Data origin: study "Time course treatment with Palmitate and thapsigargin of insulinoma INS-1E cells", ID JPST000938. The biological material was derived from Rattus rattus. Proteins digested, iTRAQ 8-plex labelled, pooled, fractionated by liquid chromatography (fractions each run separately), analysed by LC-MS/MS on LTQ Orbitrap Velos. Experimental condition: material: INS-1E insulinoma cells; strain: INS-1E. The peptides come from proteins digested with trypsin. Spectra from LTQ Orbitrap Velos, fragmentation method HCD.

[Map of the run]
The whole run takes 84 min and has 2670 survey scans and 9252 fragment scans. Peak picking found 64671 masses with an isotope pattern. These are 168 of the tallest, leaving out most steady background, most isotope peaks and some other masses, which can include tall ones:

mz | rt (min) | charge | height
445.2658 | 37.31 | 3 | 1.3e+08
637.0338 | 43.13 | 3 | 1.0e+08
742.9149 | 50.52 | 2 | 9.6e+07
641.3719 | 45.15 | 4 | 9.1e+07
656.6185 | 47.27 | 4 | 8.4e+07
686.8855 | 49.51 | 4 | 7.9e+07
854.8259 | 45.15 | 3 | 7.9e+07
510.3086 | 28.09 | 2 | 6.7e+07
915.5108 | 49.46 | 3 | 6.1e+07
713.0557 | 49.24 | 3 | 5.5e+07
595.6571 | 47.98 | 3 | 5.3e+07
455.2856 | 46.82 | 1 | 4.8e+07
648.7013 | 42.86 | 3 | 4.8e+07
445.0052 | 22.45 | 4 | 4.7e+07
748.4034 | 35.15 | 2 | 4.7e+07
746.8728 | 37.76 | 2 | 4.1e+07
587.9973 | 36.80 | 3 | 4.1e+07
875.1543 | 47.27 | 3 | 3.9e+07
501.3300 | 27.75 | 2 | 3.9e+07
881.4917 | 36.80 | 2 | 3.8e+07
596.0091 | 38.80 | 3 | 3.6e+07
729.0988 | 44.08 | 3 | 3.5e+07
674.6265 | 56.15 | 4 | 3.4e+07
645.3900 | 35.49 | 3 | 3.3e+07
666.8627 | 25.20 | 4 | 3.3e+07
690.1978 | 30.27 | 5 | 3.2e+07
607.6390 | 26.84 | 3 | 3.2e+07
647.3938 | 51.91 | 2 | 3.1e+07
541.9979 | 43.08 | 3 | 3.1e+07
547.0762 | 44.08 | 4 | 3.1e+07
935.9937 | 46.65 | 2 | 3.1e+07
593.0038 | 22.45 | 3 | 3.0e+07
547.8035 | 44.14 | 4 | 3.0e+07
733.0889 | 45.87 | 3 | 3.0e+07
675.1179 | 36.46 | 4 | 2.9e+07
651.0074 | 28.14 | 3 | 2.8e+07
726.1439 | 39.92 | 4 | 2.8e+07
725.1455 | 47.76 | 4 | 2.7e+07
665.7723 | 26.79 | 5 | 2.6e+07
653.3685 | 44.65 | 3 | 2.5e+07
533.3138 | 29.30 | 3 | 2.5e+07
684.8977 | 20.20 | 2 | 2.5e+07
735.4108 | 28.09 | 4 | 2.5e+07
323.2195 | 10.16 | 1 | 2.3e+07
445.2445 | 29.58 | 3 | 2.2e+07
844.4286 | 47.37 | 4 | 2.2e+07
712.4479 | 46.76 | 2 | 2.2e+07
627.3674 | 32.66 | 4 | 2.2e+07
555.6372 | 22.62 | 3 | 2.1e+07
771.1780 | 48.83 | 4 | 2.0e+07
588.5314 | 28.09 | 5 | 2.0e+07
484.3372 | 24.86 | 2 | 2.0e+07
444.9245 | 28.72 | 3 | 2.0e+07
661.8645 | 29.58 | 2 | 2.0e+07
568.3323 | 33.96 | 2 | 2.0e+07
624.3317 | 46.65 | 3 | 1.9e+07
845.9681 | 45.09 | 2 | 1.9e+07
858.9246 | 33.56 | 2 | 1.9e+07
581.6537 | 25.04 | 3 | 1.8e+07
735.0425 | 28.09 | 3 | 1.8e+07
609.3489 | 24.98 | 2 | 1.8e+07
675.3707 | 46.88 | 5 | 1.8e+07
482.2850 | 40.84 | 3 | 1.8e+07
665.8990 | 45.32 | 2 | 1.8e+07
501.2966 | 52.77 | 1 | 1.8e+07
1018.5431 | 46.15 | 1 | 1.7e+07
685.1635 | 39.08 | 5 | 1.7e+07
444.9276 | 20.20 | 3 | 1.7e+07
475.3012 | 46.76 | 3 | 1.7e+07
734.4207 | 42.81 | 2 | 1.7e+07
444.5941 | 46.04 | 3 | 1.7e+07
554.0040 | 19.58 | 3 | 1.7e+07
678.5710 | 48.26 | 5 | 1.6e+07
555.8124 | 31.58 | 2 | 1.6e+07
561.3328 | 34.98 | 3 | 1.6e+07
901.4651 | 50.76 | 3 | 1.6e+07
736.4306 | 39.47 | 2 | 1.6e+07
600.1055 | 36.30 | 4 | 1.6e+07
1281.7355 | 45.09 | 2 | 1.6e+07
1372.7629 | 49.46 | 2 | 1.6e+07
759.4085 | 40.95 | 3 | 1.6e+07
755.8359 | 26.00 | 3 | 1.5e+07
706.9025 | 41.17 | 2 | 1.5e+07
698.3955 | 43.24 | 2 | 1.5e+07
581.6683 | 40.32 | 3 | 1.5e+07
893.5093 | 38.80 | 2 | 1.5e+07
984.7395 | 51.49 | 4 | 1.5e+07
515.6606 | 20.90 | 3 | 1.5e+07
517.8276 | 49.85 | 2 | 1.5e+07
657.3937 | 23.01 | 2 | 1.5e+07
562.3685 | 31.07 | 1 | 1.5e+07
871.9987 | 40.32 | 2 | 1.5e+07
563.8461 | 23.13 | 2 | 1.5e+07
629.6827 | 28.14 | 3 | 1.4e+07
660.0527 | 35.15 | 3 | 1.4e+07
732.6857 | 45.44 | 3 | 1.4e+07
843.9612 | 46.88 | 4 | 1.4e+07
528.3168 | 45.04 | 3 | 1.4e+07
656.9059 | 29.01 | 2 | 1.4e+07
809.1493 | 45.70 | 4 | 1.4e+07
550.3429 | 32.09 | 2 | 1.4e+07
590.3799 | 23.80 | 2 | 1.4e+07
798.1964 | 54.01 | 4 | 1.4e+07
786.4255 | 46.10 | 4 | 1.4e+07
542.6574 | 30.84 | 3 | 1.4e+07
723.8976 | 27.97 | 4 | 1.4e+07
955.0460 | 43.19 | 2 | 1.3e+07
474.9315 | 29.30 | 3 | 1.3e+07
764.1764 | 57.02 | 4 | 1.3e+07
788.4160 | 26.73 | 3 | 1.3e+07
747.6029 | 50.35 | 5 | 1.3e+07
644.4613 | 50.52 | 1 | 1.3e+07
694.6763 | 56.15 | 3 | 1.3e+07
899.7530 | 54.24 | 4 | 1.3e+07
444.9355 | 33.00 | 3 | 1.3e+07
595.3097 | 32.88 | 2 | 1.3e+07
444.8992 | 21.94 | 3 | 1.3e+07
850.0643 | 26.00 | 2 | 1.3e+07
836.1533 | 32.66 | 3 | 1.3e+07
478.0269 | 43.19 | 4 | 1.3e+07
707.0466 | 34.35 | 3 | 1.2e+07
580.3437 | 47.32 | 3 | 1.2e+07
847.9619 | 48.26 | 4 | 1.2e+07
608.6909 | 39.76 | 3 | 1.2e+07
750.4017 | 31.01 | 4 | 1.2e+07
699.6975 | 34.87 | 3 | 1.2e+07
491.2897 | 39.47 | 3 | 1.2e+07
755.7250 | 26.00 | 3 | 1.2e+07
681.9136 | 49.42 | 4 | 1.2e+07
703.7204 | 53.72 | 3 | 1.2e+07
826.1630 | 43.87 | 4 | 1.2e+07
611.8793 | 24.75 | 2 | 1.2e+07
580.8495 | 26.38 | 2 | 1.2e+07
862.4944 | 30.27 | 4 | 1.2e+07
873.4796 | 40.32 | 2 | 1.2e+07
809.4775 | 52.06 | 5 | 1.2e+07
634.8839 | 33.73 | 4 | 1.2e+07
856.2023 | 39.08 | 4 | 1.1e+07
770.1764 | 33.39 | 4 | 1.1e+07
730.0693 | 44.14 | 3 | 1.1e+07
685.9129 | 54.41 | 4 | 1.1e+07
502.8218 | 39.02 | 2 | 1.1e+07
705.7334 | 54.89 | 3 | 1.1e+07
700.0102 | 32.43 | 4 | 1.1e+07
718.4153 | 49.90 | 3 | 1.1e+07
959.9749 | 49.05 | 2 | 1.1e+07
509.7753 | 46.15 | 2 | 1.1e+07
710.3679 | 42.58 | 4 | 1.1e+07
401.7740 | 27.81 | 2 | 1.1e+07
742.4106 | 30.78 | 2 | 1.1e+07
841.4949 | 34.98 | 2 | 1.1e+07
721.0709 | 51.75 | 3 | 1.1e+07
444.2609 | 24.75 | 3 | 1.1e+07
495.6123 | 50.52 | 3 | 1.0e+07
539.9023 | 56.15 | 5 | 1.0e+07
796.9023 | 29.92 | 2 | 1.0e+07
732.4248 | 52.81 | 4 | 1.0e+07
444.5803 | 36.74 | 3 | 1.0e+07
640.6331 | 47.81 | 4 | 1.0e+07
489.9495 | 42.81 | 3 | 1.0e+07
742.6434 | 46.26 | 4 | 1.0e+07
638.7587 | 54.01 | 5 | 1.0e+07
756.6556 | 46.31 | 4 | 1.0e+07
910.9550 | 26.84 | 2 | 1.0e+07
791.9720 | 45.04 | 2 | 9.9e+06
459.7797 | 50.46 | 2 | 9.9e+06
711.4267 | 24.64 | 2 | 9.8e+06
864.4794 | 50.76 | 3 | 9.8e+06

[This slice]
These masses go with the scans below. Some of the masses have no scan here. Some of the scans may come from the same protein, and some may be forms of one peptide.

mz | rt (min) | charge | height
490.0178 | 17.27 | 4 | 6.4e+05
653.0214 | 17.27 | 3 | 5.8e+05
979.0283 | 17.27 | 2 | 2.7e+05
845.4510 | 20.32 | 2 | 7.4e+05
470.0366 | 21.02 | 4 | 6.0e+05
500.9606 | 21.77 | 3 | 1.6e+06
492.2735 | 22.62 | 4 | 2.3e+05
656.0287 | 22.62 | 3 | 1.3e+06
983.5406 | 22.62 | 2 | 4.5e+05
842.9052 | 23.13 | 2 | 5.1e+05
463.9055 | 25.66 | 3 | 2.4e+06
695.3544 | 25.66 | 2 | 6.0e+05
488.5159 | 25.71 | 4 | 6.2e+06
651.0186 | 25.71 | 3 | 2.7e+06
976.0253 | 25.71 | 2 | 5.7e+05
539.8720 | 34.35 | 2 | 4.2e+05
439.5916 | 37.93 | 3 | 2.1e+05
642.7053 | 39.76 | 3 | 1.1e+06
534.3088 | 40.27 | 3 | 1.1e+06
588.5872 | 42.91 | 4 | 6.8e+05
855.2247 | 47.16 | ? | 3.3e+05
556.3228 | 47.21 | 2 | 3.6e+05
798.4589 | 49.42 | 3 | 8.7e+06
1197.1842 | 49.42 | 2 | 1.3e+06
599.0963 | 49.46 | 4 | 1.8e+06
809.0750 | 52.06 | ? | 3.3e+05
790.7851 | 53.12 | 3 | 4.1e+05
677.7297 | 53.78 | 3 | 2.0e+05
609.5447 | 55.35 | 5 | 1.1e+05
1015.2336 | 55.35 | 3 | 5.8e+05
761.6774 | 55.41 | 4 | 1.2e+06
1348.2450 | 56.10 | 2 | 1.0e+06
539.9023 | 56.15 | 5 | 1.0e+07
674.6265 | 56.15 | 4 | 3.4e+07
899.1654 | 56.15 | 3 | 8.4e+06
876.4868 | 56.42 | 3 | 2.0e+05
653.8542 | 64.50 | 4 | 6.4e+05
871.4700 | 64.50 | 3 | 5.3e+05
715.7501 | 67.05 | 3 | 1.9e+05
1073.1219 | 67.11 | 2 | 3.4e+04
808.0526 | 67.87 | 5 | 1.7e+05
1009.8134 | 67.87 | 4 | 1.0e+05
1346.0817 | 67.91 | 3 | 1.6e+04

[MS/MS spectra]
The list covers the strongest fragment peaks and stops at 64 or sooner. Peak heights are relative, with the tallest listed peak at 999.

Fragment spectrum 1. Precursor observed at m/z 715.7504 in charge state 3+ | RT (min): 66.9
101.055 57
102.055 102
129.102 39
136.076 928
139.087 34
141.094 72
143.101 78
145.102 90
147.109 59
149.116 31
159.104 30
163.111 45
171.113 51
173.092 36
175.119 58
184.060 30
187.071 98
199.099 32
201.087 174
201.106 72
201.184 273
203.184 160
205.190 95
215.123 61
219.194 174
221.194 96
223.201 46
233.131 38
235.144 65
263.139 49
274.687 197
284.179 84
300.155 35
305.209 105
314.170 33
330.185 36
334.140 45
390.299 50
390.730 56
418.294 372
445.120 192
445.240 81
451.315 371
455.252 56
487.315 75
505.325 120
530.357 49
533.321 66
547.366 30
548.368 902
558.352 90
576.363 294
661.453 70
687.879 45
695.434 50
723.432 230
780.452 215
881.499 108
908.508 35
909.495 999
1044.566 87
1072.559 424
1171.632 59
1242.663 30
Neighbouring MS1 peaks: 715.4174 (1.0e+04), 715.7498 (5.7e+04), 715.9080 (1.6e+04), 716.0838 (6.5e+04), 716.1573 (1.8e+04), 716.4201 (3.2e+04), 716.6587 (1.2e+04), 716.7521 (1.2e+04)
ID: [iTRAQ8plex]-LSAFGEYVAEILPK[iTRAQ8plex] (prob. 99%)
Protein: NADH dehydrogenase [ubiquinone] iron-sulfur protein 3, mitochondrial (Ndufs3, D3ZG43, Rattus norvegicus)
Fragment ions: 102.06 [E immonium] | 136.08 [Y immonium] | 171.11 [internal VA] | 173.09 [internal AE-28] | 187.07 [internal GE] | 201.09 [internal AE] | 235.14 [internal YV-28] | 263.14 [internal YV] | 274.69 [y2^2] | 300.16 [internal VAE] | 305.21 [tag ion] | 314.17 [internal AEI] | 334.14 [internal FGE] | 390.30 [a1] | 418.29 [b1] | 451.32 [y1] | 487.32 [b2-18] | 505.33 [b2] | 530.36 [y2-18] | 548.37 [y2] | 558.35 [b3-18] | 576.36 [b3] | 661.45 [y3] | 695.43 [a4] | 723.43 [b4] | 780.45 [b5] | 881.50 [a6] | 909.50 [b6] | 1044.57 [a7] | 1072.56 [b7] | 1171.63 [b8] | 1242.66 [b9]

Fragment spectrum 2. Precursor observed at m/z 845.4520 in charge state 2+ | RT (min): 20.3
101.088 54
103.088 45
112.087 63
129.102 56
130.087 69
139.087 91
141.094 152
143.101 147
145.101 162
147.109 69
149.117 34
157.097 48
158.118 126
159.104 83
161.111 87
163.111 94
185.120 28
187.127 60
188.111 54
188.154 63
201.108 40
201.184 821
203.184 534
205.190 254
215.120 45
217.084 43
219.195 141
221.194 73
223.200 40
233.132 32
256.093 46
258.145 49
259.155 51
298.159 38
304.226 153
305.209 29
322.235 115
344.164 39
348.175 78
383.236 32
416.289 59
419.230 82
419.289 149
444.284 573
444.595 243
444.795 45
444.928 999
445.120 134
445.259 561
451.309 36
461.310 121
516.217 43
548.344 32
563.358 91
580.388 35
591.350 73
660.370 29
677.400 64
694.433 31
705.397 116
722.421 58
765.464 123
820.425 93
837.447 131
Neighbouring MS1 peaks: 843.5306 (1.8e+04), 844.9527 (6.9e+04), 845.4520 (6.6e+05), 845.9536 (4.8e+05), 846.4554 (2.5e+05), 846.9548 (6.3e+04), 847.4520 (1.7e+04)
ID: no peptide assigned

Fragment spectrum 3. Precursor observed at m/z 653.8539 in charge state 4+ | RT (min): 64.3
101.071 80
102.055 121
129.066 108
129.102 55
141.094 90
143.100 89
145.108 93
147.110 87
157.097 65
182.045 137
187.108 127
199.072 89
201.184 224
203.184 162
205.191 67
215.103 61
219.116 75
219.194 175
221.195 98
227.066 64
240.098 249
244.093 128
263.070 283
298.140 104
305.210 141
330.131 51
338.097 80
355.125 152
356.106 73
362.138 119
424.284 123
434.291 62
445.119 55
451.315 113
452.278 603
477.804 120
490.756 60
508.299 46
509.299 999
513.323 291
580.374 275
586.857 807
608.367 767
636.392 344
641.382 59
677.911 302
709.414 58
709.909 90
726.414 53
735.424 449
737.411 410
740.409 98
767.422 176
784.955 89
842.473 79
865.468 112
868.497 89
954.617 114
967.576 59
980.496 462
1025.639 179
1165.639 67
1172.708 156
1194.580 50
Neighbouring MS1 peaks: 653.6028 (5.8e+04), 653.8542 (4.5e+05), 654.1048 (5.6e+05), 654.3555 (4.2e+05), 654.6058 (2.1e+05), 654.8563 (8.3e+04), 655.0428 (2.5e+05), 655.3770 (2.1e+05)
ID: [iTRAQ8plex]-FGVEQDVDM[Oxidation]VFASFIRK[iTRAQ8plex] (prob. 99%)
Protein: Pyruvate kinase PKM (Pkm, P11980, Rattus norvegicus)
Fragment ions: 101.07 [Q immonium] | 102.06 [E immonium] | 129.10 [internal GV-28] | 157.10 [internal GV] | 187.11 [internal DV-28] | 215.10 [internal DV] | 219.12 [internal FA] | 244.09 [internal QD] | 263.07 [internal DM[Oxidation]] | 305.21 [tag ion] | 330.13 [internal DVD] | 362.14 [internal VDM[Oxidation]] | 424.28 [a1] | 434.29 [y4^2] | 451.32 [y1] | 452.28 [b1] | 477.80 [y5^2] | 509.30 [b2] | 513.32 [y6^2] | 580.37 [a3] | 586.86 [y7^2] | 608.37 [b3] | 636.39 [y8^2] | 677.91 [y9-64^2] | 709.41 [a4] | 709.91 [y9^2] | 735.42 [y10-64^2] | 737.41 [b4] | 767.42 [y10^2] | 865.47 [b5] | 980.50 [b6] | 1025.64 [y6] | 1172.71 [y7] | 1194.58 [b8]

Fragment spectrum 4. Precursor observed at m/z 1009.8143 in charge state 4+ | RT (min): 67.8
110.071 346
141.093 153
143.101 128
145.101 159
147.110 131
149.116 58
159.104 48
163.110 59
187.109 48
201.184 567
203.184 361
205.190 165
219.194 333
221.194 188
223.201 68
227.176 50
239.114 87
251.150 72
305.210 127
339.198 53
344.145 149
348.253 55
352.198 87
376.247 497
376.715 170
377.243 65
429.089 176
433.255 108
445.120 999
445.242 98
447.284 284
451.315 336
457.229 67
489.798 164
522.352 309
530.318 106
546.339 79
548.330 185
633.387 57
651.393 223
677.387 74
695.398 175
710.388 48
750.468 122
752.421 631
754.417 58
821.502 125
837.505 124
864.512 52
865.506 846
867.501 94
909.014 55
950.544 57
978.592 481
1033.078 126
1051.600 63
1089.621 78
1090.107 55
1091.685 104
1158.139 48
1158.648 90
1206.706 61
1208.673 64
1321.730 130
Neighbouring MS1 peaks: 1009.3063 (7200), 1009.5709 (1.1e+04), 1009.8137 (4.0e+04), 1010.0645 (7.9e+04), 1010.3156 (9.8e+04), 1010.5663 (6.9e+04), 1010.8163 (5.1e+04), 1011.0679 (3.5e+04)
ID: [iTRAQ8plex]-AATFGLILDDVSLTHLTFGK[iTRAQ8plex]EFTEAVEAK[iTRAQ8plex] (prob. 99%)
Protein: Prohibitin 1 (Phb1, P67779, Rattus norvegicus)
Fragment ions: 110.07 [H immonium] | 187.11 [internal VS] | 227.18 [internal LI] | 239.11 [internal TH] | 251.15 [internal HL] | 305.21 [tag ion] | 344.15 [internal LDD] | 348.25 [a1] | 352.20 [internal LTH] | 376.25 [b1] | 377.24 [b1 13C] | 447.28 [b2] | 451.32 [y1] | 457.23 [internal ILDD] | 522.35 [y2] | 530.32 [b3-18] | 548.33 [b3] | 633.39 [y3-18] | 651.39 [y3] | 677.39 [b4-18] | 695.40 [b4] | 750.47 [y4] | 752.42 [b5] | 821.50 [y5] | 837.51 [a6] | 865.51 [b6] | 909.01 [y11^2] | 950.54 [y6] | 978.59 [b7] | 1033.08 [y13^2] | 1051.60 [y7] | 1089.62 [y14^2] | 1090.11 [y14^2 13C] | 1091.69 [b8] | 1158.14 [y15^2] | 1158.65 [y15^2 13C] | 1206.71 [b9] | 1208.67 [y16^2] | 1321.73 [b10]

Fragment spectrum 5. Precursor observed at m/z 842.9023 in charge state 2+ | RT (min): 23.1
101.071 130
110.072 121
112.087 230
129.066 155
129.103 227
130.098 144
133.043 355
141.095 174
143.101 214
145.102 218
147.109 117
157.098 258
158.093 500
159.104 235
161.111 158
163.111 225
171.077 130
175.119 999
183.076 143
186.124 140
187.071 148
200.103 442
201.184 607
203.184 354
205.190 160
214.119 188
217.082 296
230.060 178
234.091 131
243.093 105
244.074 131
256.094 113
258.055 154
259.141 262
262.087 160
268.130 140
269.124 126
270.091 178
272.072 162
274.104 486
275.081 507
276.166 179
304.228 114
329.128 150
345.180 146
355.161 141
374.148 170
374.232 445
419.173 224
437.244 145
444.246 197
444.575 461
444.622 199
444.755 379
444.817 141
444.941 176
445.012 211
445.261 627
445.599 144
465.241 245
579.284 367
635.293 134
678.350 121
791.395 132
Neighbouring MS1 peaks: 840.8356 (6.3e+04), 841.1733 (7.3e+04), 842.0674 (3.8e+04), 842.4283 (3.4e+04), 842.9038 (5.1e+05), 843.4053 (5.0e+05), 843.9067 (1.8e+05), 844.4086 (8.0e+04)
ID: [iTRAQ8plex]-C[Carbamidomethyl]NVSEGVAQC[Carbamidomethyl]TR (prob. 99%)
Protein: Triosephosphate isomerase (Tpi1, P48500, Rattus norvegicus)
Fragment ions: 101.07 [Q immonium] | 112.09 [R-17 immonium] | 133.04 [C(cam) immonium] | 158.09 [y1-17] | 175.12 [y1] | 256.09 [internal SEG-18] | 259.14 [y2-17] | 274.10 [internal SEG] | 276.17 [y2] | 419.17 [y3-17] | 437.24 [a1] | 465.24 [b1] | 579.28 [b2] | 635.29 [y5] | 678.35 [b3] | 791.40 [y7]

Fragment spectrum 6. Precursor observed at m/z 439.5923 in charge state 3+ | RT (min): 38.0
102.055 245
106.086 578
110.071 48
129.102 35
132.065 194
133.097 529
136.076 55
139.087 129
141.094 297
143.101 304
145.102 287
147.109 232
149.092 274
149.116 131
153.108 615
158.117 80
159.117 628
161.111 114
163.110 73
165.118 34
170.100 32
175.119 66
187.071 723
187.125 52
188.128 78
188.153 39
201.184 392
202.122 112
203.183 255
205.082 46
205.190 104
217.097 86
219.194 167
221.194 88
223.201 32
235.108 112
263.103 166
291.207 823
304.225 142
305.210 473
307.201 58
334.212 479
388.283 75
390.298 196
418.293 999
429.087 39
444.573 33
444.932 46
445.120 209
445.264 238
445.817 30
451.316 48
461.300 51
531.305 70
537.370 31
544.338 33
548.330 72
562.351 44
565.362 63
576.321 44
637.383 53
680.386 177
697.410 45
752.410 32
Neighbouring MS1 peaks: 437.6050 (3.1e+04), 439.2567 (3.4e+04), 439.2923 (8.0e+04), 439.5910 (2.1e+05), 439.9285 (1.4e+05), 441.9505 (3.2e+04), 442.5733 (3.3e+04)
ID: unidentified

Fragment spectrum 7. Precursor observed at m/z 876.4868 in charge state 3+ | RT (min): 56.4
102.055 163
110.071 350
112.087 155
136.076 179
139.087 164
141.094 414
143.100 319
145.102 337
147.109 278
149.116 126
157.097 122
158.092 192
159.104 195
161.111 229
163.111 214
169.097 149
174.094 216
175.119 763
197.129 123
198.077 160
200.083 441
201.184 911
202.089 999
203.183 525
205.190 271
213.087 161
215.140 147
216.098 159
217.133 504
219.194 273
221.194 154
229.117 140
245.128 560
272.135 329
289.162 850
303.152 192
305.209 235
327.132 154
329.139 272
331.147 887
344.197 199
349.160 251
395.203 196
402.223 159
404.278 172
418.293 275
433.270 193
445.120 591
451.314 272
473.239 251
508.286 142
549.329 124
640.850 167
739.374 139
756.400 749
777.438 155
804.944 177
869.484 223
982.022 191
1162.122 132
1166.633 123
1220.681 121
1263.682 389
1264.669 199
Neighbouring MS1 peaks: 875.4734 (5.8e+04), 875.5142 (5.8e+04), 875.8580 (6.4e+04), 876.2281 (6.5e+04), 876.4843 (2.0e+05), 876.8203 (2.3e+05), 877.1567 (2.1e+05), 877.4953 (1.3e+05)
ID: [iTRAQ8plex]-PFVELETNLPASRIPAGLENR (prob. 90%)
Protein: D-dopachrome decarboxylase (Ddt, P80254, Rattus norvegicus)
Fragment ions: 102.06 [E immonium] | 112.09 [R-17 immonium] | 158.09 [y1-17] | 175.12 [y1] | 272.14 [y2-17] | 289.16 [y2] | 305.21 [tag ion] | 549.33 [b2] | 640.85 [y12^2] | 739.37 [y7-17] | 756.40 [y7] | 777.44 [b4] | 804.94 [y15^2] | 869.48 [y8] | 982.02 [y18-17^2] | 1166.63 [y11-17] | 1263.68 [y12-17] | 1264.67 [y12-17 13C]

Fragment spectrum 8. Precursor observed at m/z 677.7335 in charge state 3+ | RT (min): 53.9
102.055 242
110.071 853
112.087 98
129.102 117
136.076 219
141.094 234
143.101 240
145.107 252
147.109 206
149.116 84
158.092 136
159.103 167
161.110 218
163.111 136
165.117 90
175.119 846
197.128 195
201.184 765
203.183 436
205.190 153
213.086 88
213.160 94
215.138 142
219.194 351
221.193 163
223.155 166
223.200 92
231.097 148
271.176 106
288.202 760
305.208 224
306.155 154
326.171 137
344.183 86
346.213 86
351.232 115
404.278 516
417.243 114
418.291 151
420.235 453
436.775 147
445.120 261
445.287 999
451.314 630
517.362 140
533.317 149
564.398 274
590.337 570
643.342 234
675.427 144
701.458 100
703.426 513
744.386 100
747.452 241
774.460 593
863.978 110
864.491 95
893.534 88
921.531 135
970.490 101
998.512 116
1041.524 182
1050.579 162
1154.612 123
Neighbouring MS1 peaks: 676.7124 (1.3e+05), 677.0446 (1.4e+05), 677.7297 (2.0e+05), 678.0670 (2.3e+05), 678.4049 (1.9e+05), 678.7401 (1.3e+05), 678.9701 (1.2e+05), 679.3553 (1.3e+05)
ID: [iTRAQ8plex]-VLTEIIASRTPEELR (prob. 99%)
Protein: Annexin A5 (Anxa5, P14668, Rattus norvegicus)
Fragment ions: 102.06 [E immonium] | 112.09 [R-17 immonium] | 158.09 [y1-17] | 175.12 [y1] | 271.18 [y2-17] | 288.20 [y2] | 305.21 [tag ion] | 326.17 [internal LTE-18] | 344.18 [internal LTE] | 404.28 [b1] | 417.24 [y3] | 517.36 [b2] | 643.34 [y5] | 744.39 [y6] | 747.45 [b4] | 863.98 [b13-17^2] | 864.49 [b13-17^2 13C] | 970.49 [y8-17] | 1041.52 [y9-17] | 1154.61 [y10-17]

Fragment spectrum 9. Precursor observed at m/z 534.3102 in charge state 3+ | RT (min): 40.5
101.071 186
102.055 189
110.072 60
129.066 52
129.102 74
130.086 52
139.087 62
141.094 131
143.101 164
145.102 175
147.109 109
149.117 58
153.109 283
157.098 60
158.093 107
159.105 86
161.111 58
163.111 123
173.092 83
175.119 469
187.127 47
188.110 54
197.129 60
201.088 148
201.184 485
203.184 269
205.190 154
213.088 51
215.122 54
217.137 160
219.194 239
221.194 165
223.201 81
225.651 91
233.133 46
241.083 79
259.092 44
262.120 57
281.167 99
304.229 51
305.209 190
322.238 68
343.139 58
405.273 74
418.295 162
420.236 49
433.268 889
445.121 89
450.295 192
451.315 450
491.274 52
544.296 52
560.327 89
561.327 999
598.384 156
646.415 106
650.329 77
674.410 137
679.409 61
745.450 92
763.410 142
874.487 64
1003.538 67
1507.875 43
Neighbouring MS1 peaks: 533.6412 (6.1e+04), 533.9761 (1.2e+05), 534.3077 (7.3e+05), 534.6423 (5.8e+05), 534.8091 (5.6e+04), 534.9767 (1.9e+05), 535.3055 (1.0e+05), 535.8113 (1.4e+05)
ID: [iTRAQ8plex]-QQIAEEFK[iTRAQ8plex] (prob. 99%)
Protein: Annexin A5 (Anxa5, P14668, Rattus norvegicus)
Fragment ions: 101.07 [Q immonium] | 102.06 [E immonium] | 305.21 [tag ion] | 405.27 [a1] | 433.27 [b1] | 451.32 [y1] | 544.30 [b2-17] | 561.33 [b2] | 598.38 [y2] | 646.42 [a3] | 674.41 [b3] | 745.45 [b4] | 874.49 [b5] | 1003.54 [b6]

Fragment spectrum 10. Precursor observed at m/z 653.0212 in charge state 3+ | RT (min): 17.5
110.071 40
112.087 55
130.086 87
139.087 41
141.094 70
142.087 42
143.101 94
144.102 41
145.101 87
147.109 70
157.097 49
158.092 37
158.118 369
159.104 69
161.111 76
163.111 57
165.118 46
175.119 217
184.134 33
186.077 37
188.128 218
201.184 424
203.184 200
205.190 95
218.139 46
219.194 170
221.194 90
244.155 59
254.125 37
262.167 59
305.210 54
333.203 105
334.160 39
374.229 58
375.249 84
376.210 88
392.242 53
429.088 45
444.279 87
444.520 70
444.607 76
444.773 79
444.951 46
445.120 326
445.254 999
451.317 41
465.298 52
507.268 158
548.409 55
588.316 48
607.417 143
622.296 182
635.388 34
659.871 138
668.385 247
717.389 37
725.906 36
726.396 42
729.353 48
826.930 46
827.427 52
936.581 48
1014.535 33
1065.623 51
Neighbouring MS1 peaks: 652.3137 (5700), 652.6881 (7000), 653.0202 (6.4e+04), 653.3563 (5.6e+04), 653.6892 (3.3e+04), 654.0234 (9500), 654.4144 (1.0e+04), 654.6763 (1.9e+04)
ID: [iTRAQ8plex]-SDDNRESLEK[iTRAQ8plex]R (prob. 99%)
Protein: UMP-CMP kinase (Cmpk1, Q4KM73, Rattus norvegicus)
Fragment ions: 112.09 [R-17 immonium] | 158.09 [y1-17] | 175.12 [y1] | 305.21 [tag ion] | 392.24 [b1] | 507.27 [b2] | 607.42 [y2] | 622.30 [b3] | 659.87 [y8-17^2] | 668.39 [y8^2] | 717.39 [y9-17^2] | 725.91 [y9^2] | 726.40 [y9^2 13C] | 936.58 [y5] | 1065.62 [y6]

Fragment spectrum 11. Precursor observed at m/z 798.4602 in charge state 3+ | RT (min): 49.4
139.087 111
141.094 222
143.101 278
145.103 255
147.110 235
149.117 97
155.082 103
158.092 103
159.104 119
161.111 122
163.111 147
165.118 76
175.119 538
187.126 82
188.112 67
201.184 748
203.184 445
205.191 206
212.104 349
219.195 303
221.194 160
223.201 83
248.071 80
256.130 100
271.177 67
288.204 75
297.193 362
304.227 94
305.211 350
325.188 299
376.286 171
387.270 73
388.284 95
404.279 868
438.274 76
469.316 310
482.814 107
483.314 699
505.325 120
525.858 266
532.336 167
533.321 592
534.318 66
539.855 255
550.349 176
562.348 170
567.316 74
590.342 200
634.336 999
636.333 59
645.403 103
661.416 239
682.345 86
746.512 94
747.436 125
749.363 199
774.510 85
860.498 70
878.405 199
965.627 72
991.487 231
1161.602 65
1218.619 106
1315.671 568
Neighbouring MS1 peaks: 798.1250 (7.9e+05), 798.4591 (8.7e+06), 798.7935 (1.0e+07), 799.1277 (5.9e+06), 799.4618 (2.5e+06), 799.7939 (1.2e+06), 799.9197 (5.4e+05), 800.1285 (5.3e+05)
ID: [iTRAQ8plex]-VEK[iTRAQ8plex]IPGGIIEDSC[Carbamidomethyl]VLR (prob. 99%)
Protein: T-complex protein 1 subunit gamma (Cct3, Q6P502, Rattus norvegicus)
Fragment ions: 155.08 [internal PG] | 158.09 [y1-17] | 175.12 [y1] | 212.10 [internal PGG] | 248.07 [internal SC[Carbamidomethyl]] | 271.18 [y2-17] | 288.20 [y2] | 305.21 [tag ion] | 325.19 [internal IPGG] | 376.29 [a1] | 387.27 [y3] | 404.28 [b1] | 438.27 [internal PGGII] | 483.31 [b3^2] | 505.33 [a2] | 533.32 [b2] | 534.32 [b2 13C] | 539.86 [b4^2] | 562.35 [internal EK[iTRAQ8plex]] | 567.32 [internal PGGIIE] | 634.34 [y5] | 645.40 [b7^2] | 749.36 [y6] | 878.41 [y7] | 965.63 [b3] | 991.49 [y8] | 1161.60 [y10] | 1218.62 [y11] | 1315.67 [y12]

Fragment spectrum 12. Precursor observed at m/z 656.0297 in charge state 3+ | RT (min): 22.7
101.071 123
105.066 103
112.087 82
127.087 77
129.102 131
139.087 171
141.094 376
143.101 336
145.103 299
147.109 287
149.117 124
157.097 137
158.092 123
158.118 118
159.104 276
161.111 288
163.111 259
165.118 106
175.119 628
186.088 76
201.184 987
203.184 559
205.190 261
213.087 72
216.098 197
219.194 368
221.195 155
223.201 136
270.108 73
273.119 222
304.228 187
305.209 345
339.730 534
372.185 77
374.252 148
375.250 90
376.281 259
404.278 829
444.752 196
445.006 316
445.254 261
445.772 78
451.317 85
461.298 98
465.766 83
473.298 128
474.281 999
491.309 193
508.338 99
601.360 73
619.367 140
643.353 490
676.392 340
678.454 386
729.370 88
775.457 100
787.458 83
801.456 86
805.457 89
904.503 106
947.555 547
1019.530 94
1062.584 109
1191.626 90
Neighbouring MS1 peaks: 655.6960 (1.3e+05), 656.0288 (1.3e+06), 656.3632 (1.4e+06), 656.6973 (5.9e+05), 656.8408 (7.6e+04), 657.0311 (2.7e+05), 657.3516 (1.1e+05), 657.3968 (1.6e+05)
ID: [iTRAQ8plex]-VSQGVEDGPDAK[iTRAQ8plex]R (prob. 99%)
Protein: SUMO-activating enzyme subunit 1 (Sae1, Q6AXQ0, Rattus norvegicus)
Fragment ions: 101.07 [Q immonium] | 112.09 [R-17 immonium] | 158.09 [y1-17] | 175.12 [y1] | 270.11 [internal DGP] | 273.12 [internal SQG] | 305.21 [tag ion] | 339.73 [y3^2] | 372.19 [internal SQGV] | 376.28 [a1] | 404.28 [b1] | 445.77 [y5^2] | 465.77 [y6-17^2] | 473.30 [b2-18] | 474.28 [y6^2] | 491.31 [b2] | 601.36 [b3-18] | 619.37 [b3] | 676.39 [b4] | 678.45 [y3] | 775.46 [b5] | 904.50 [b6] | 947.56 [y6] | 1019.53 [b7] | 1062.58 [y7] | 1191.63 [y8]

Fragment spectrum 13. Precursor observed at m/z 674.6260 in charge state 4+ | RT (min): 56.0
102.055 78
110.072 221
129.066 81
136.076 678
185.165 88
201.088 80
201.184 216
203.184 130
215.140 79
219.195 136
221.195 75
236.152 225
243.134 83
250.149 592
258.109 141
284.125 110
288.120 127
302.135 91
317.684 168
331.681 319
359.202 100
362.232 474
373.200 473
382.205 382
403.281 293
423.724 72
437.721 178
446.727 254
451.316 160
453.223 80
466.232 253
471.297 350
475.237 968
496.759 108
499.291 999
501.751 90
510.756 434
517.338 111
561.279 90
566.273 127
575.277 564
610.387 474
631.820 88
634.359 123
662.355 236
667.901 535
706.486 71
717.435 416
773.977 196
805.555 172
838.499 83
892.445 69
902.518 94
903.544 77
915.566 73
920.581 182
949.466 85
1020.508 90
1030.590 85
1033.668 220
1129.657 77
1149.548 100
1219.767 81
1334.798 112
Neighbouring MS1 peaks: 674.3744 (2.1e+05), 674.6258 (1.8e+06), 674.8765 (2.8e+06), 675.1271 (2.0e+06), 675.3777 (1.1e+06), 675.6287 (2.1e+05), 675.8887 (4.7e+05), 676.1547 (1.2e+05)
ID: [iTRAQ8plex]-GHYTEGAELVDSVLDVVRK[iTRAQ8plex] (prob. 99%)
Protein: Tubulin beta-5 chain (Tubb5, P69897, Rattus norvegicus) (or a close relative)
Fragment ions: 102.06 [E immonium] | 110.07 [H immonium] | 129.07 [internal GA] | 136.08 [Y immonium] | 201.09 [internal AE] | 215.14 [internal EL-28] | 243.13 [internal EL] | 250.15 [b2^2] | 258.11 [internal EGA] | 284.13 [internal VDS-18] | 288.12 [internal TEG] | 302.14 [internal VDS] | 331.68 [b3^2] | 362.23 [b1] | 373.20 [b4-18^2] | 382.21 [b4^2] | 403.28 [y4^2] | 437.72 [b5-18^2] | 446.73 [b5^2] | 451.32 [y1] | 466.23 [b6-18^2] | 471.30 [a2] | 475.24 [b6^2] | 499.29 [b2] | 501.75 [b7-18^2] | 510.76 [b7^2] | 517.34 [y6^2] | 566.27 [b8-18^2] | 575.28 [b8^2] | 610.39 [y8^2] | 631.82 [b9^2] | 634.36 [a3] | 662.36 [b3] | 667.90 [y9^2] | 706.49 [y3] | 717.44 [y10^2] | 773.98 [y11^2] | 805.56 [y4] | 838.50 [y12^2] | 892.45 [b5] | 920.58 [y5] | 949.47 [b6] | 1020.51 [b7] | 1033.67 [y6] | 1149.55 [b8] | 1219.77 [y8] | 1334.80 [y9]

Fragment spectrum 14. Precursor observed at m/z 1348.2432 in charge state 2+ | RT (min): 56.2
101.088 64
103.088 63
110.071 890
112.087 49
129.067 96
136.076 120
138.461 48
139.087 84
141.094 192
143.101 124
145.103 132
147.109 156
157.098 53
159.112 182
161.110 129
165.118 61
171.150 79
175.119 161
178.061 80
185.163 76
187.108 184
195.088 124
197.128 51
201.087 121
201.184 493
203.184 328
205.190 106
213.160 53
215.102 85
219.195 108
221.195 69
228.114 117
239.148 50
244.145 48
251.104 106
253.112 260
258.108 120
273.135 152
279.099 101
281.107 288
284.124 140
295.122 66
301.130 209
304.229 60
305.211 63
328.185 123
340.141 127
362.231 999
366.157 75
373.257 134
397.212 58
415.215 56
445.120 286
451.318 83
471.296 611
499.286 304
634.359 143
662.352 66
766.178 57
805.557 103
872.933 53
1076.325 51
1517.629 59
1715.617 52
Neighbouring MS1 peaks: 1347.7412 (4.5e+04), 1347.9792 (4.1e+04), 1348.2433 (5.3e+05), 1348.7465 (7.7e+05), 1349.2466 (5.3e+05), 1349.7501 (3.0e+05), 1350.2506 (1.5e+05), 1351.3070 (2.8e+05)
Same neutral mass as scan 13, at another charge and at about the same time. Recurring here: scan 13's b1, b2, b3, y1 and y4.
ID: [iTRAQ8plex]-GHYTEGAELVDSVLDVVRK[iTRAQ8plex] (prob. 90%)
Protein: Tubulin beta-5 chain (Tubb5, P69897, Rattus norvegicus) (or a close relative)
Fragment ions: 110.07 [H immonium] | 112.09 [R-17 immonium] | 136.08 [Y immonium] | 258.11 [internal EGA] | 305.21 [tag ion] | 328.19 [internal LVD] | 362.23 [b1] | 415.22 [internal LVDS] | 451.32 [y1] | 471.30 [a2] | 499.29 [b2] | 634.36 [a3] | 662.35 [b3] | 805.56 [y4]

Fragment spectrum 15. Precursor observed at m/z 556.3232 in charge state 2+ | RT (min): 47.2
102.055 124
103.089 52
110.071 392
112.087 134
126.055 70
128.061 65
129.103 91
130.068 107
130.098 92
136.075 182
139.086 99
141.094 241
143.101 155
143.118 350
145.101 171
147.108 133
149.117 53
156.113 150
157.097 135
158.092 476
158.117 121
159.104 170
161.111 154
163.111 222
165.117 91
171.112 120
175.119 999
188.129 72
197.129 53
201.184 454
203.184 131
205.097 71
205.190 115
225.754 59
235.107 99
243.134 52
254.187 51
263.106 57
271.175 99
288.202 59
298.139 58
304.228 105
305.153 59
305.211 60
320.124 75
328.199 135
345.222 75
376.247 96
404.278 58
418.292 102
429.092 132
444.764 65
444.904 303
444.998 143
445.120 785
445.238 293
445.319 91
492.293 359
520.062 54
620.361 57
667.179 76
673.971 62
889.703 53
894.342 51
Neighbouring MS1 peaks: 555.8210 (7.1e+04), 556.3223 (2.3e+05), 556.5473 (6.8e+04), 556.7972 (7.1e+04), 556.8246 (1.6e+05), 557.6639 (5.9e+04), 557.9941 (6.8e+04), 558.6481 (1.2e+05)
ID: [iTRAQ8plex]-LSDFGIR (prob. 99%)
Protein: SUMO-activating enzyme subunit 2 (Uba2, B1WC32, Rattus norvegicus)
Fragment ions: 112.09 [R-17 immonium] | 158.09 [y1-17] | 175.12 [y1] | 271.18 [y2-17] | 288.20 [y2] | 305.21 [tag ion] | 320.12 [internal DFG] | 328.20 [y3-17] | 345.22 [y3] | 418.29 [b1] | 492.29 [y4] | 620.36 [b3]

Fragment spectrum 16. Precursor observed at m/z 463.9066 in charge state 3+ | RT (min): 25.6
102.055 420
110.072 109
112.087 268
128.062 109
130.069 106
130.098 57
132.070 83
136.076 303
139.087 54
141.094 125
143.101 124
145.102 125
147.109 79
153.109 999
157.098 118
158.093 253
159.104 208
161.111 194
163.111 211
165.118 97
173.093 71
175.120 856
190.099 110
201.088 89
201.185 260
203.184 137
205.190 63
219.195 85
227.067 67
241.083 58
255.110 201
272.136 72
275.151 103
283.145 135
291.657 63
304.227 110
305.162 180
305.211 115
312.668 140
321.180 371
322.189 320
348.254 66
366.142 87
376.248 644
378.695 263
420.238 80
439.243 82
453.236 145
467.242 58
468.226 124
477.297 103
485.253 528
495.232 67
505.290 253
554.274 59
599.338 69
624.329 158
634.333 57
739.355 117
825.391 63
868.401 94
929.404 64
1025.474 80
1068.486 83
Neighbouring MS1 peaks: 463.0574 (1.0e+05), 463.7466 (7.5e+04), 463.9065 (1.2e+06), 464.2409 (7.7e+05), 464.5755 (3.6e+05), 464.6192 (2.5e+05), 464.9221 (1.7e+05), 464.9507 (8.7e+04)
ID: [iTRAQ8plex]-AEEDRYFR (prob. 99%)
Protein: ATPase inhibitor, mitochondrial (Atp5if1, Q03344, Rattus norvegicus)
Fragment ions: 102.06 [E immonium] | 112.09 [R-17 immonium] | 136.08 [Y immonium] | 158.09 [y1-17] | 175.12 [y1] | 272.14 [internal DR] | 305.16 [y2-17] | 305.21 [tag ion] | 312.67 [y4-17^2] | 321.18 [y4^2] | 322.19 [y2] | 348.25 [a1] | 376.25 [b1] | 378.70 [y5^2] | 453.24 [b5^2] | 467.24 [y3-18] | 468.23 [y3-17] | 477.30 [a2] | 485.25 [y3] | 505.29 [b2] | 624.33 [y4-17] | 634.33 [b3] | 739.36 [y5-17] | 868.40 [y6-17]

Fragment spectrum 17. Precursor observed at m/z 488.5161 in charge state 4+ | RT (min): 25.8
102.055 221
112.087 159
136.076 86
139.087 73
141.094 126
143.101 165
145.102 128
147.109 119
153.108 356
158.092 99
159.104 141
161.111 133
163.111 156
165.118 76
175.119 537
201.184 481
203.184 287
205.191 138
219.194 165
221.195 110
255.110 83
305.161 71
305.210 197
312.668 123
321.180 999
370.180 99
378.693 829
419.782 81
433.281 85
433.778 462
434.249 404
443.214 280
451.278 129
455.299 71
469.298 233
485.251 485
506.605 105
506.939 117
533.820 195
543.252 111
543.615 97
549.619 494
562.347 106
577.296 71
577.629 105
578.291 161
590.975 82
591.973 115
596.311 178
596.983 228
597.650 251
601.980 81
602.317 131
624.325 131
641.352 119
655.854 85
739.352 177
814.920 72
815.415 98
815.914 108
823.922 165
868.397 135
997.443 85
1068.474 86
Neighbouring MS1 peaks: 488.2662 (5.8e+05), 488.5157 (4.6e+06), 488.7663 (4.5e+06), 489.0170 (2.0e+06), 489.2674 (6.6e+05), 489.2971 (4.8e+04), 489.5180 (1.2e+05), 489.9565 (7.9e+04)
Against scan 16, this peptide measures about 561.34 Da heavier. Recurring here: that scan's y1, y3, y4^2 and y5^2.
ID: [iTRAQ8plex]-EK[iTRAQ8plex]AEEDRYFR (prob. 99%)
Protein: ATPase inhibitor, mitochondrial (Atp5if1, Q03344, Rattus norvegicus)
Fragment ions: 102.06 [E immonium] | 112.09 [R-17 immonium] | 136.08 [Y immonium] | 158.09 [y1-17] | 175.12 [y1] | 305.16 [y2-17] | 305.21 [tag ion] | 312.67 [y4-17^2] | 321.18 [y4^2] | 370.18 [y5-17^2] | 378.69 [y5^2] | 433.78 [b2^2] | 434.25 [b1] | 443.21 [y6^2] | 469.30 [b3^2] | 485.25 [y3] | 506.61 [y9^3] | 506.94 [y9^3 13C] | 533.82 [b4^2] | 543.25 [y8^2] | 624.33 [y4-17] | 641.35 [y4] | 655.85 [b6^2] | 739.35 [y5-17] | 868.40 [y6-17] | 997.44 [y7-17] | 1068.47 [y8-17]

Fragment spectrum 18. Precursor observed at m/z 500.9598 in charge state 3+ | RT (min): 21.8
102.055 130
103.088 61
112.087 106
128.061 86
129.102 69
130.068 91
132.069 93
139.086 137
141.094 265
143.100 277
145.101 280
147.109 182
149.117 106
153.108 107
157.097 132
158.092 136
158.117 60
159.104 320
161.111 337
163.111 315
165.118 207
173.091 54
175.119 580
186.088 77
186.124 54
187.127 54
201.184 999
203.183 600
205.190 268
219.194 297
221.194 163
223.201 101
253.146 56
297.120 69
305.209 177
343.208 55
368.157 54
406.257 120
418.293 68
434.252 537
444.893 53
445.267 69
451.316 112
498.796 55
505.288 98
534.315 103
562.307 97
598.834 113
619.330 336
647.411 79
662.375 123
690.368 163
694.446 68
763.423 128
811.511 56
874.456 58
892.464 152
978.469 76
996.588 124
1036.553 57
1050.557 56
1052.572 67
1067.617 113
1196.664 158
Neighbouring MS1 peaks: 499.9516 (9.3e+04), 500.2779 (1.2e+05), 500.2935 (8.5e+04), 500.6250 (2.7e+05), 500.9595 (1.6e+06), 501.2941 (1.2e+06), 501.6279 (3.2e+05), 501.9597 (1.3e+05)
ID: [iTRAQ8plex]-EAGGAFGK[iTRAQ8plex]R (prob. 99%)
Protein: ATPase inhibitor, mitochondrial (Atp5if1, Q03344, Rattus norvegicus)
Fragment ions: 102.06 [E immonium] | 112.09 [R-17 immonium] | 158.09 [y1-17] | 175.12 [y1] | 186.09 [internal AGG] | 305.21 [tag ion] | 406.26 [y4^2] | 434.25 [b1] | 498.80 [y7^2] | 505.29 [b2] | 534.32 [y8^2] | 562.31 [b3] | 619.33 [b4] | 647.41 [y3-17] | 662.38 [a5] | 690.37 [b5] | 811.51 [y4] | 996.59 [y7] | 1067.62 [y8]

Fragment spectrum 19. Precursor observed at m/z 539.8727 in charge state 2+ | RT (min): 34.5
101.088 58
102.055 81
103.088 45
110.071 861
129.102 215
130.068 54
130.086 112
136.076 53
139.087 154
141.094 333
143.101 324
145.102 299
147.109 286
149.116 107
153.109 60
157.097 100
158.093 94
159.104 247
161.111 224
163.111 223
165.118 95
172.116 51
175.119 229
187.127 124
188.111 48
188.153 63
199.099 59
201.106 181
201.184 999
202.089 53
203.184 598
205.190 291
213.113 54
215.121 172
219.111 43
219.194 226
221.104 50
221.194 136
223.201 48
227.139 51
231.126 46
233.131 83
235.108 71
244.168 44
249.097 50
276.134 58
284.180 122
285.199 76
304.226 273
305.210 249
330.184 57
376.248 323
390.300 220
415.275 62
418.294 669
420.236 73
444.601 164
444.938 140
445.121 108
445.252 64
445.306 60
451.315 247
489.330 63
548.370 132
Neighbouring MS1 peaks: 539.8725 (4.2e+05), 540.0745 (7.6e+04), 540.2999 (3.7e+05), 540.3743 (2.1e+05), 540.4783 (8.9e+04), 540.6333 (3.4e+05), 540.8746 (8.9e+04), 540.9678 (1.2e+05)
ID: not identified

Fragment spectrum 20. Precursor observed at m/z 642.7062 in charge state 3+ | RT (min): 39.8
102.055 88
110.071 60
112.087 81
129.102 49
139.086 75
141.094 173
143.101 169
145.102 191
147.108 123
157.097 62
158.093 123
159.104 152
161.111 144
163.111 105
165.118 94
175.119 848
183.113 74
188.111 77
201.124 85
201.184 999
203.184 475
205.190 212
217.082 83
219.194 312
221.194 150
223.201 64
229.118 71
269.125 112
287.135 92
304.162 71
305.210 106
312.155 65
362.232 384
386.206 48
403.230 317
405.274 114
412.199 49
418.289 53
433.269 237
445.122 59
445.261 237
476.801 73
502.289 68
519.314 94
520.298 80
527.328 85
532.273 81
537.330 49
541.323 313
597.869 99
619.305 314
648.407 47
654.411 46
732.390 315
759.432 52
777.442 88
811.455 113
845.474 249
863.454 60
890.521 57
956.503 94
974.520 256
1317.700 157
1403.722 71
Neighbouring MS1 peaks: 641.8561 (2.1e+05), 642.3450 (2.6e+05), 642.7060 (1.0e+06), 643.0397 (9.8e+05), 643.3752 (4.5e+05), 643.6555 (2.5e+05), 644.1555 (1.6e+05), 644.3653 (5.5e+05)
ID: [iTRAQ8plex]-GASK[iTRAQ8plex]EILSEVER (prob. 99%)
Protein: T-complex protein 1 subunit gamma (Cct3, Q6P502, Rattus norvegicus)
Fragment ions: 102.06 [E immonium] | 112.09 [R-17 immonium] | 158.09 [y1-17] | 175.12 [y1] | 183.11 [internal LS-18] | 201.12 [internal LS] | 217.08 [internal SE] | 229.12 [internal EV] | 287.14 [y2-17] | 304.16 [y2] | 305.21 [tag ion] | 362.23 [b1] | 386.21 [y3-17] | 403.23 [y3] | 405.27 [a2] | 433.27 [b2] | 476.80 [b4^2] | 502.29 [b3-18] | 520.30 [b3] | 532.27 [y4] | 541.32 [b5^2] | 597.87 [b6^2] | 619.31 [y5] | 654.41 [b7^2] | 732.39 [y6] | 845.47 [y7] | 956.50 [y8-18] | 974.52 [y8]

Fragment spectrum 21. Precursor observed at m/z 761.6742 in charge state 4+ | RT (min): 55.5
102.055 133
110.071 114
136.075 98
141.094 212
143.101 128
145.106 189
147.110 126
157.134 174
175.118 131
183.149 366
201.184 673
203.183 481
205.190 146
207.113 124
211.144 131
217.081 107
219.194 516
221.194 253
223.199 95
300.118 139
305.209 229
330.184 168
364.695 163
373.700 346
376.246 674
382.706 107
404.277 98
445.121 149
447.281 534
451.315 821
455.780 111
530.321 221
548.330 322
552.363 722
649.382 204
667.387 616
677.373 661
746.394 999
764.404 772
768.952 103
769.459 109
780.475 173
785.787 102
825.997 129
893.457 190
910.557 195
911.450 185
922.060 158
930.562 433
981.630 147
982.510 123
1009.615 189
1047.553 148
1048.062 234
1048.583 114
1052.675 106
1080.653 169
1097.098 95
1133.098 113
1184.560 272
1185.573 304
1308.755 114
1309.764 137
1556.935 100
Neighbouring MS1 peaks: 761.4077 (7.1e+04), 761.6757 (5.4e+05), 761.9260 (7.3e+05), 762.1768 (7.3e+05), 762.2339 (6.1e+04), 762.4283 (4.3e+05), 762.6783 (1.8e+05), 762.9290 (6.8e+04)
ID: [iTRAQ8plex]-AATESFASDPILYRPVAVALDTK[iTRAQ8plex] (prob. 99%)
Protein: Pyruvate kinase PKM (Pkm, P11980, Rattus norvegicus)
Fragment ions: 102.06 [E immonium] | 136.08 [Y immonium] | 183.15 [internal PI-28] | 211.14 [internal PI] | 217.08 [internal ES] | 300.12 [internal SDP] | 305.21 [tag ion] | 376.25 [b1] | 447.28 [b2] | 451.32 [y1] | 530.32 [b3-18] | 548.33 [b3] | 552.36 [y2] | 649.38 [y3-18] | 667.39 [y3] | 677.37 [b4] | 746.39 [b5-18] | 764.40 [b5] | 768.95 [y11^2] | 769.46 [y11^2 13C] | 780.48 [y4] | 893.46 [b6-18] | 922.06 [y14-17^2] | 930.56 [y14^2] | 982.51 [b7] | 1047.55 [b17^2] | 1048.06 [b17^2 13C] | 1097.10 [b18^2] | 1184.56 [b9] | 1185.57 [b9 13C]

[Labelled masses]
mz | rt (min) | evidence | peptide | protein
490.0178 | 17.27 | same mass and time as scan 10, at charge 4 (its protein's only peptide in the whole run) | [iTRAQ8plex]-SDDNRESLEK[iTRAQ8plex]R | Cmpk1 (rests on one peptide)
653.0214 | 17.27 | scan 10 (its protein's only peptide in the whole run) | [iTRAQ8plex]-SDDNRESLEK[iTRAQ8plex]R | Cmpk1 (rests on one peptide)
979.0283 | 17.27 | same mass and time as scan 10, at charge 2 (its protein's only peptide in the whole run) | [iTRAQ8plex]-SDDNRESLEK[iTRAQ8plex]R | Cmpk1 (rests on one peptide)
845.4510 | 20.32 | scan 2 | unknown | -
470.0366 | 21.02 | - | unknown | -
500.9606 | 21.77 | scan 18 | [iTRAQ8plex]-EAGGAFGK[iTRAQ8plex]R | Atp5if1
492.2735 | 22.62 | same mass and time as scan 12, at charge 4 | [iTRAQ8plex]-VSQGVEDGPDAK[iTRAQ8plex]R | Sae1
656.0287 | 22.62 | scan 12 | [iTRAQ8plex]-VSQGVEDGPDAK[iTRAQ8plex]R | Sae1
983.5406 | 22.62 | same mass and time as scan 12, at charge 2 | [iTRAQ8plex]-VSQGVEDGPDAK[iTRAQ8plex]R | Sae1
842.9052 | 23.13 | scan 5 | [iTRAQ8plex]-C[Carbamidomethyl]NVSEGVAQC[Carbamidomethyl]TR | Tpi1
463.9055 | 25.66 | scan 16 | [iTRAQ8plex]-AEEDRYFR | Atp5if1
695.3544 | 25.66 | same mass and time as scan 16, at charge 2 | [iTRAQ8plex]-AEEDRYFR | Atp5if1
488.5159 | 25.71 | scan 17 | [iTRAQ8plex]-EK[iTRAQ8plex]AEEDRYFR | Atp5if1
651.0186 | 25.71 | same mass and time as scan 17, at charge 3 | [iTRAQ8plex]-EK[iTRAQ8plex]AEEDRYFR | Atp5if1
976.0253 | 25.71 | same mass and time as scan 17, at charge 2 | [iTRAQ8plex]-EK[iTRAQ8plex]AEEDRYFR | Atp5if1
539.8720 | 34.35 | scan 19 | unknown | -
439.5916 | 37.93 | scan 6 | unknown | -
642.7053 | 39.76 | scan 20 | [iTRAQ8plex]-GASK[iTRAQ8plex]EILSEVER | Cct3
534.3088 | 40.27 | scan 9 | [iTRAQ8plex]-QQIAEEFK[iTRAQ8plex] | Anxa5
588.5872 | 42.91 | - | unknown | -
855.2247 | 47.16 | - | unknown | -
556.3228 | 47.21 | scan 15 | [iTRAQ8plex]-LSDFGIR | Uba2
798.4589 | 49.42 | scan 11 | [iTRAQ8plex]-VEK[iTRAQ8plex]IPGGIIEDSC[Carbamidomethyl]VLR | Cct3
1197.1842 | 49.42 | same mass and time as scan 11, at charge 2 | [iTRAQ8plex]-VEK[iTRAQ8plex]IPGGIIEDSC[Carbamidomethyl]VLR | Cct3
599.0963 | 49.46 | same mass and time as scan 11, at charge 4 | [iTRAQ8plex]-VEK[iTRAQ8plex]IPGGIIEDSC[Carbamidomethyl]VLR | Cct3
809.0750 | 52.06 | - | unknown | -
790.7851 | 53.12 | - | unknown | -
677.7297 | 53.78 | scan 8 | [iTRAQ8plex]-VLTEIIASRTPEELR | Anxa5
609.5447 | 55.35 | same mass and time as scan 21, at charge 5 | [iTRAQ8plex]-AATESFASDPILYRPVAVALDTK[iTRAQ8plex] | Pkm
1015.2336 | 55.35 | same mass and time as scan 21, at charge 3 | [iTRAQ8plex]-AATESFASDPILYRPVAVALDTK[iTRAQ8plex] | Pkm
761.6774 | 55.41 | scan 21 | [iTRAQ8plex]-AATESFASDPILYRPVAVALDTK[iTRAQ8plex] | Pkm
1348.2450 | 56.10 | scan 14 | [iTRAQ8plex]-GHYTEGAELVDSVLDVVRK[iTRAQ8plex] | Tubb5 (or a close relative)
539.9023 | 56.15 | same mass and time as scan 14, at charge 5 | [iTRAQ8plex]-GHYTEGAELVDSVLDVVRK[iTRAQ8plex] | Tubb5 (or a close relative)
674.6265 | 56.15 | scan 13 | [iTRAQ8plex]-GHYTEGAELVDSVLDVVRK[iTRAQ8plex] | Tubb5 (or a close relative)
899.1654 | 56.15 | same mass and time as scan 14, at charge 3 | [iTRAQ8plex]-GHYTEGAELVDSVLDVVRK[iTRAQ8plex] | Tubb5 (or a close relative)
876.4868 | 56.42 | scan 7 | [iTRAQ8plex]-PFVELETNLPASRIPAGLENR | Ddt
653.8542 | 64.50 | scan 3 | [iTRAQ8plex]-FGVEQDVDM[Oxidation]VFASFIRK[iTRAQ8plex] | Pkm
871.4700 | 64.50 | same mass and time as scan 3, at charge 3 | [iTRAQ8plex]-FGVEQDVDM[Oxidation]VFASFIRK[iTRAQ8plex] | Pkm
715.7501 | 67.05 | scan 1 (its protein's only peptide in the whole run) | [iTRAQ8plex]-LSAFGEYVAEILPK[iTRAQ8plex] | Ndufs3 (rests on one peptide)
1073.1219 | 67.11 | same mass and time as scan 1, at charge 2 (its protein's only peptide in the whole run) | [iTRAQ8plex]-LSAFGEYVAEILPK[iTRAQ8plex] | Ndufs3 (rests on one peptide)
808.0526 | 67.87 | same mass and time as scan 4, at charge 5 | [iTRAQ8plex]-AATFGLILDDVSLTHLTFGK[iTRAQ8plex]EFTEAVEAK[iTRAQ8plex] | Phb1
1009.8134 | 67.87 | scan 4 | [iTRAQ8plex]-AATFGLILDDVSLTHLTFGK[iTRAQ8plex]EFTEAVEAK[iTRAQ8plex] | Phb1
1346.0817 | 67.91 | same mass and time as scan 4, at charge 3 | [iTRAQ8plex]-AATFGLILDDVSLTHLTFGK[iTRAQ8plex]EFTEAVEAK[iTRAQ8plex] | Phb1

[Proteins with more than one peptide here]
- Scans 3 and 21: 2 peptides of Pyruvate kinase PKM (Pkm, P11980, Rattus norvegicus). These scans cover residues 93-115 and 231-247 of its 531 residues.
- Scans 8 and 9: 2 peptides of Annexin A5 (Anxa5, P14668, Rattus norvegicus). These scans cover residues 49-56 and 107-121 of its 319 residues.
- Scans 11 and 20: 2 peptides of T-complex protein 1 subunit gamma (Cct3, Q6P502, Rattus norvegicus). These scans cover residues 201-216 and 378-389 of its 545 residues.
- Scans 16, 17 and 18: 3 peptides of ATPase inhibitor, mitochondrial (Atp5if1, Q03344, Rattus norvegicus). These scans cover residues 42-60 of its 107 residues.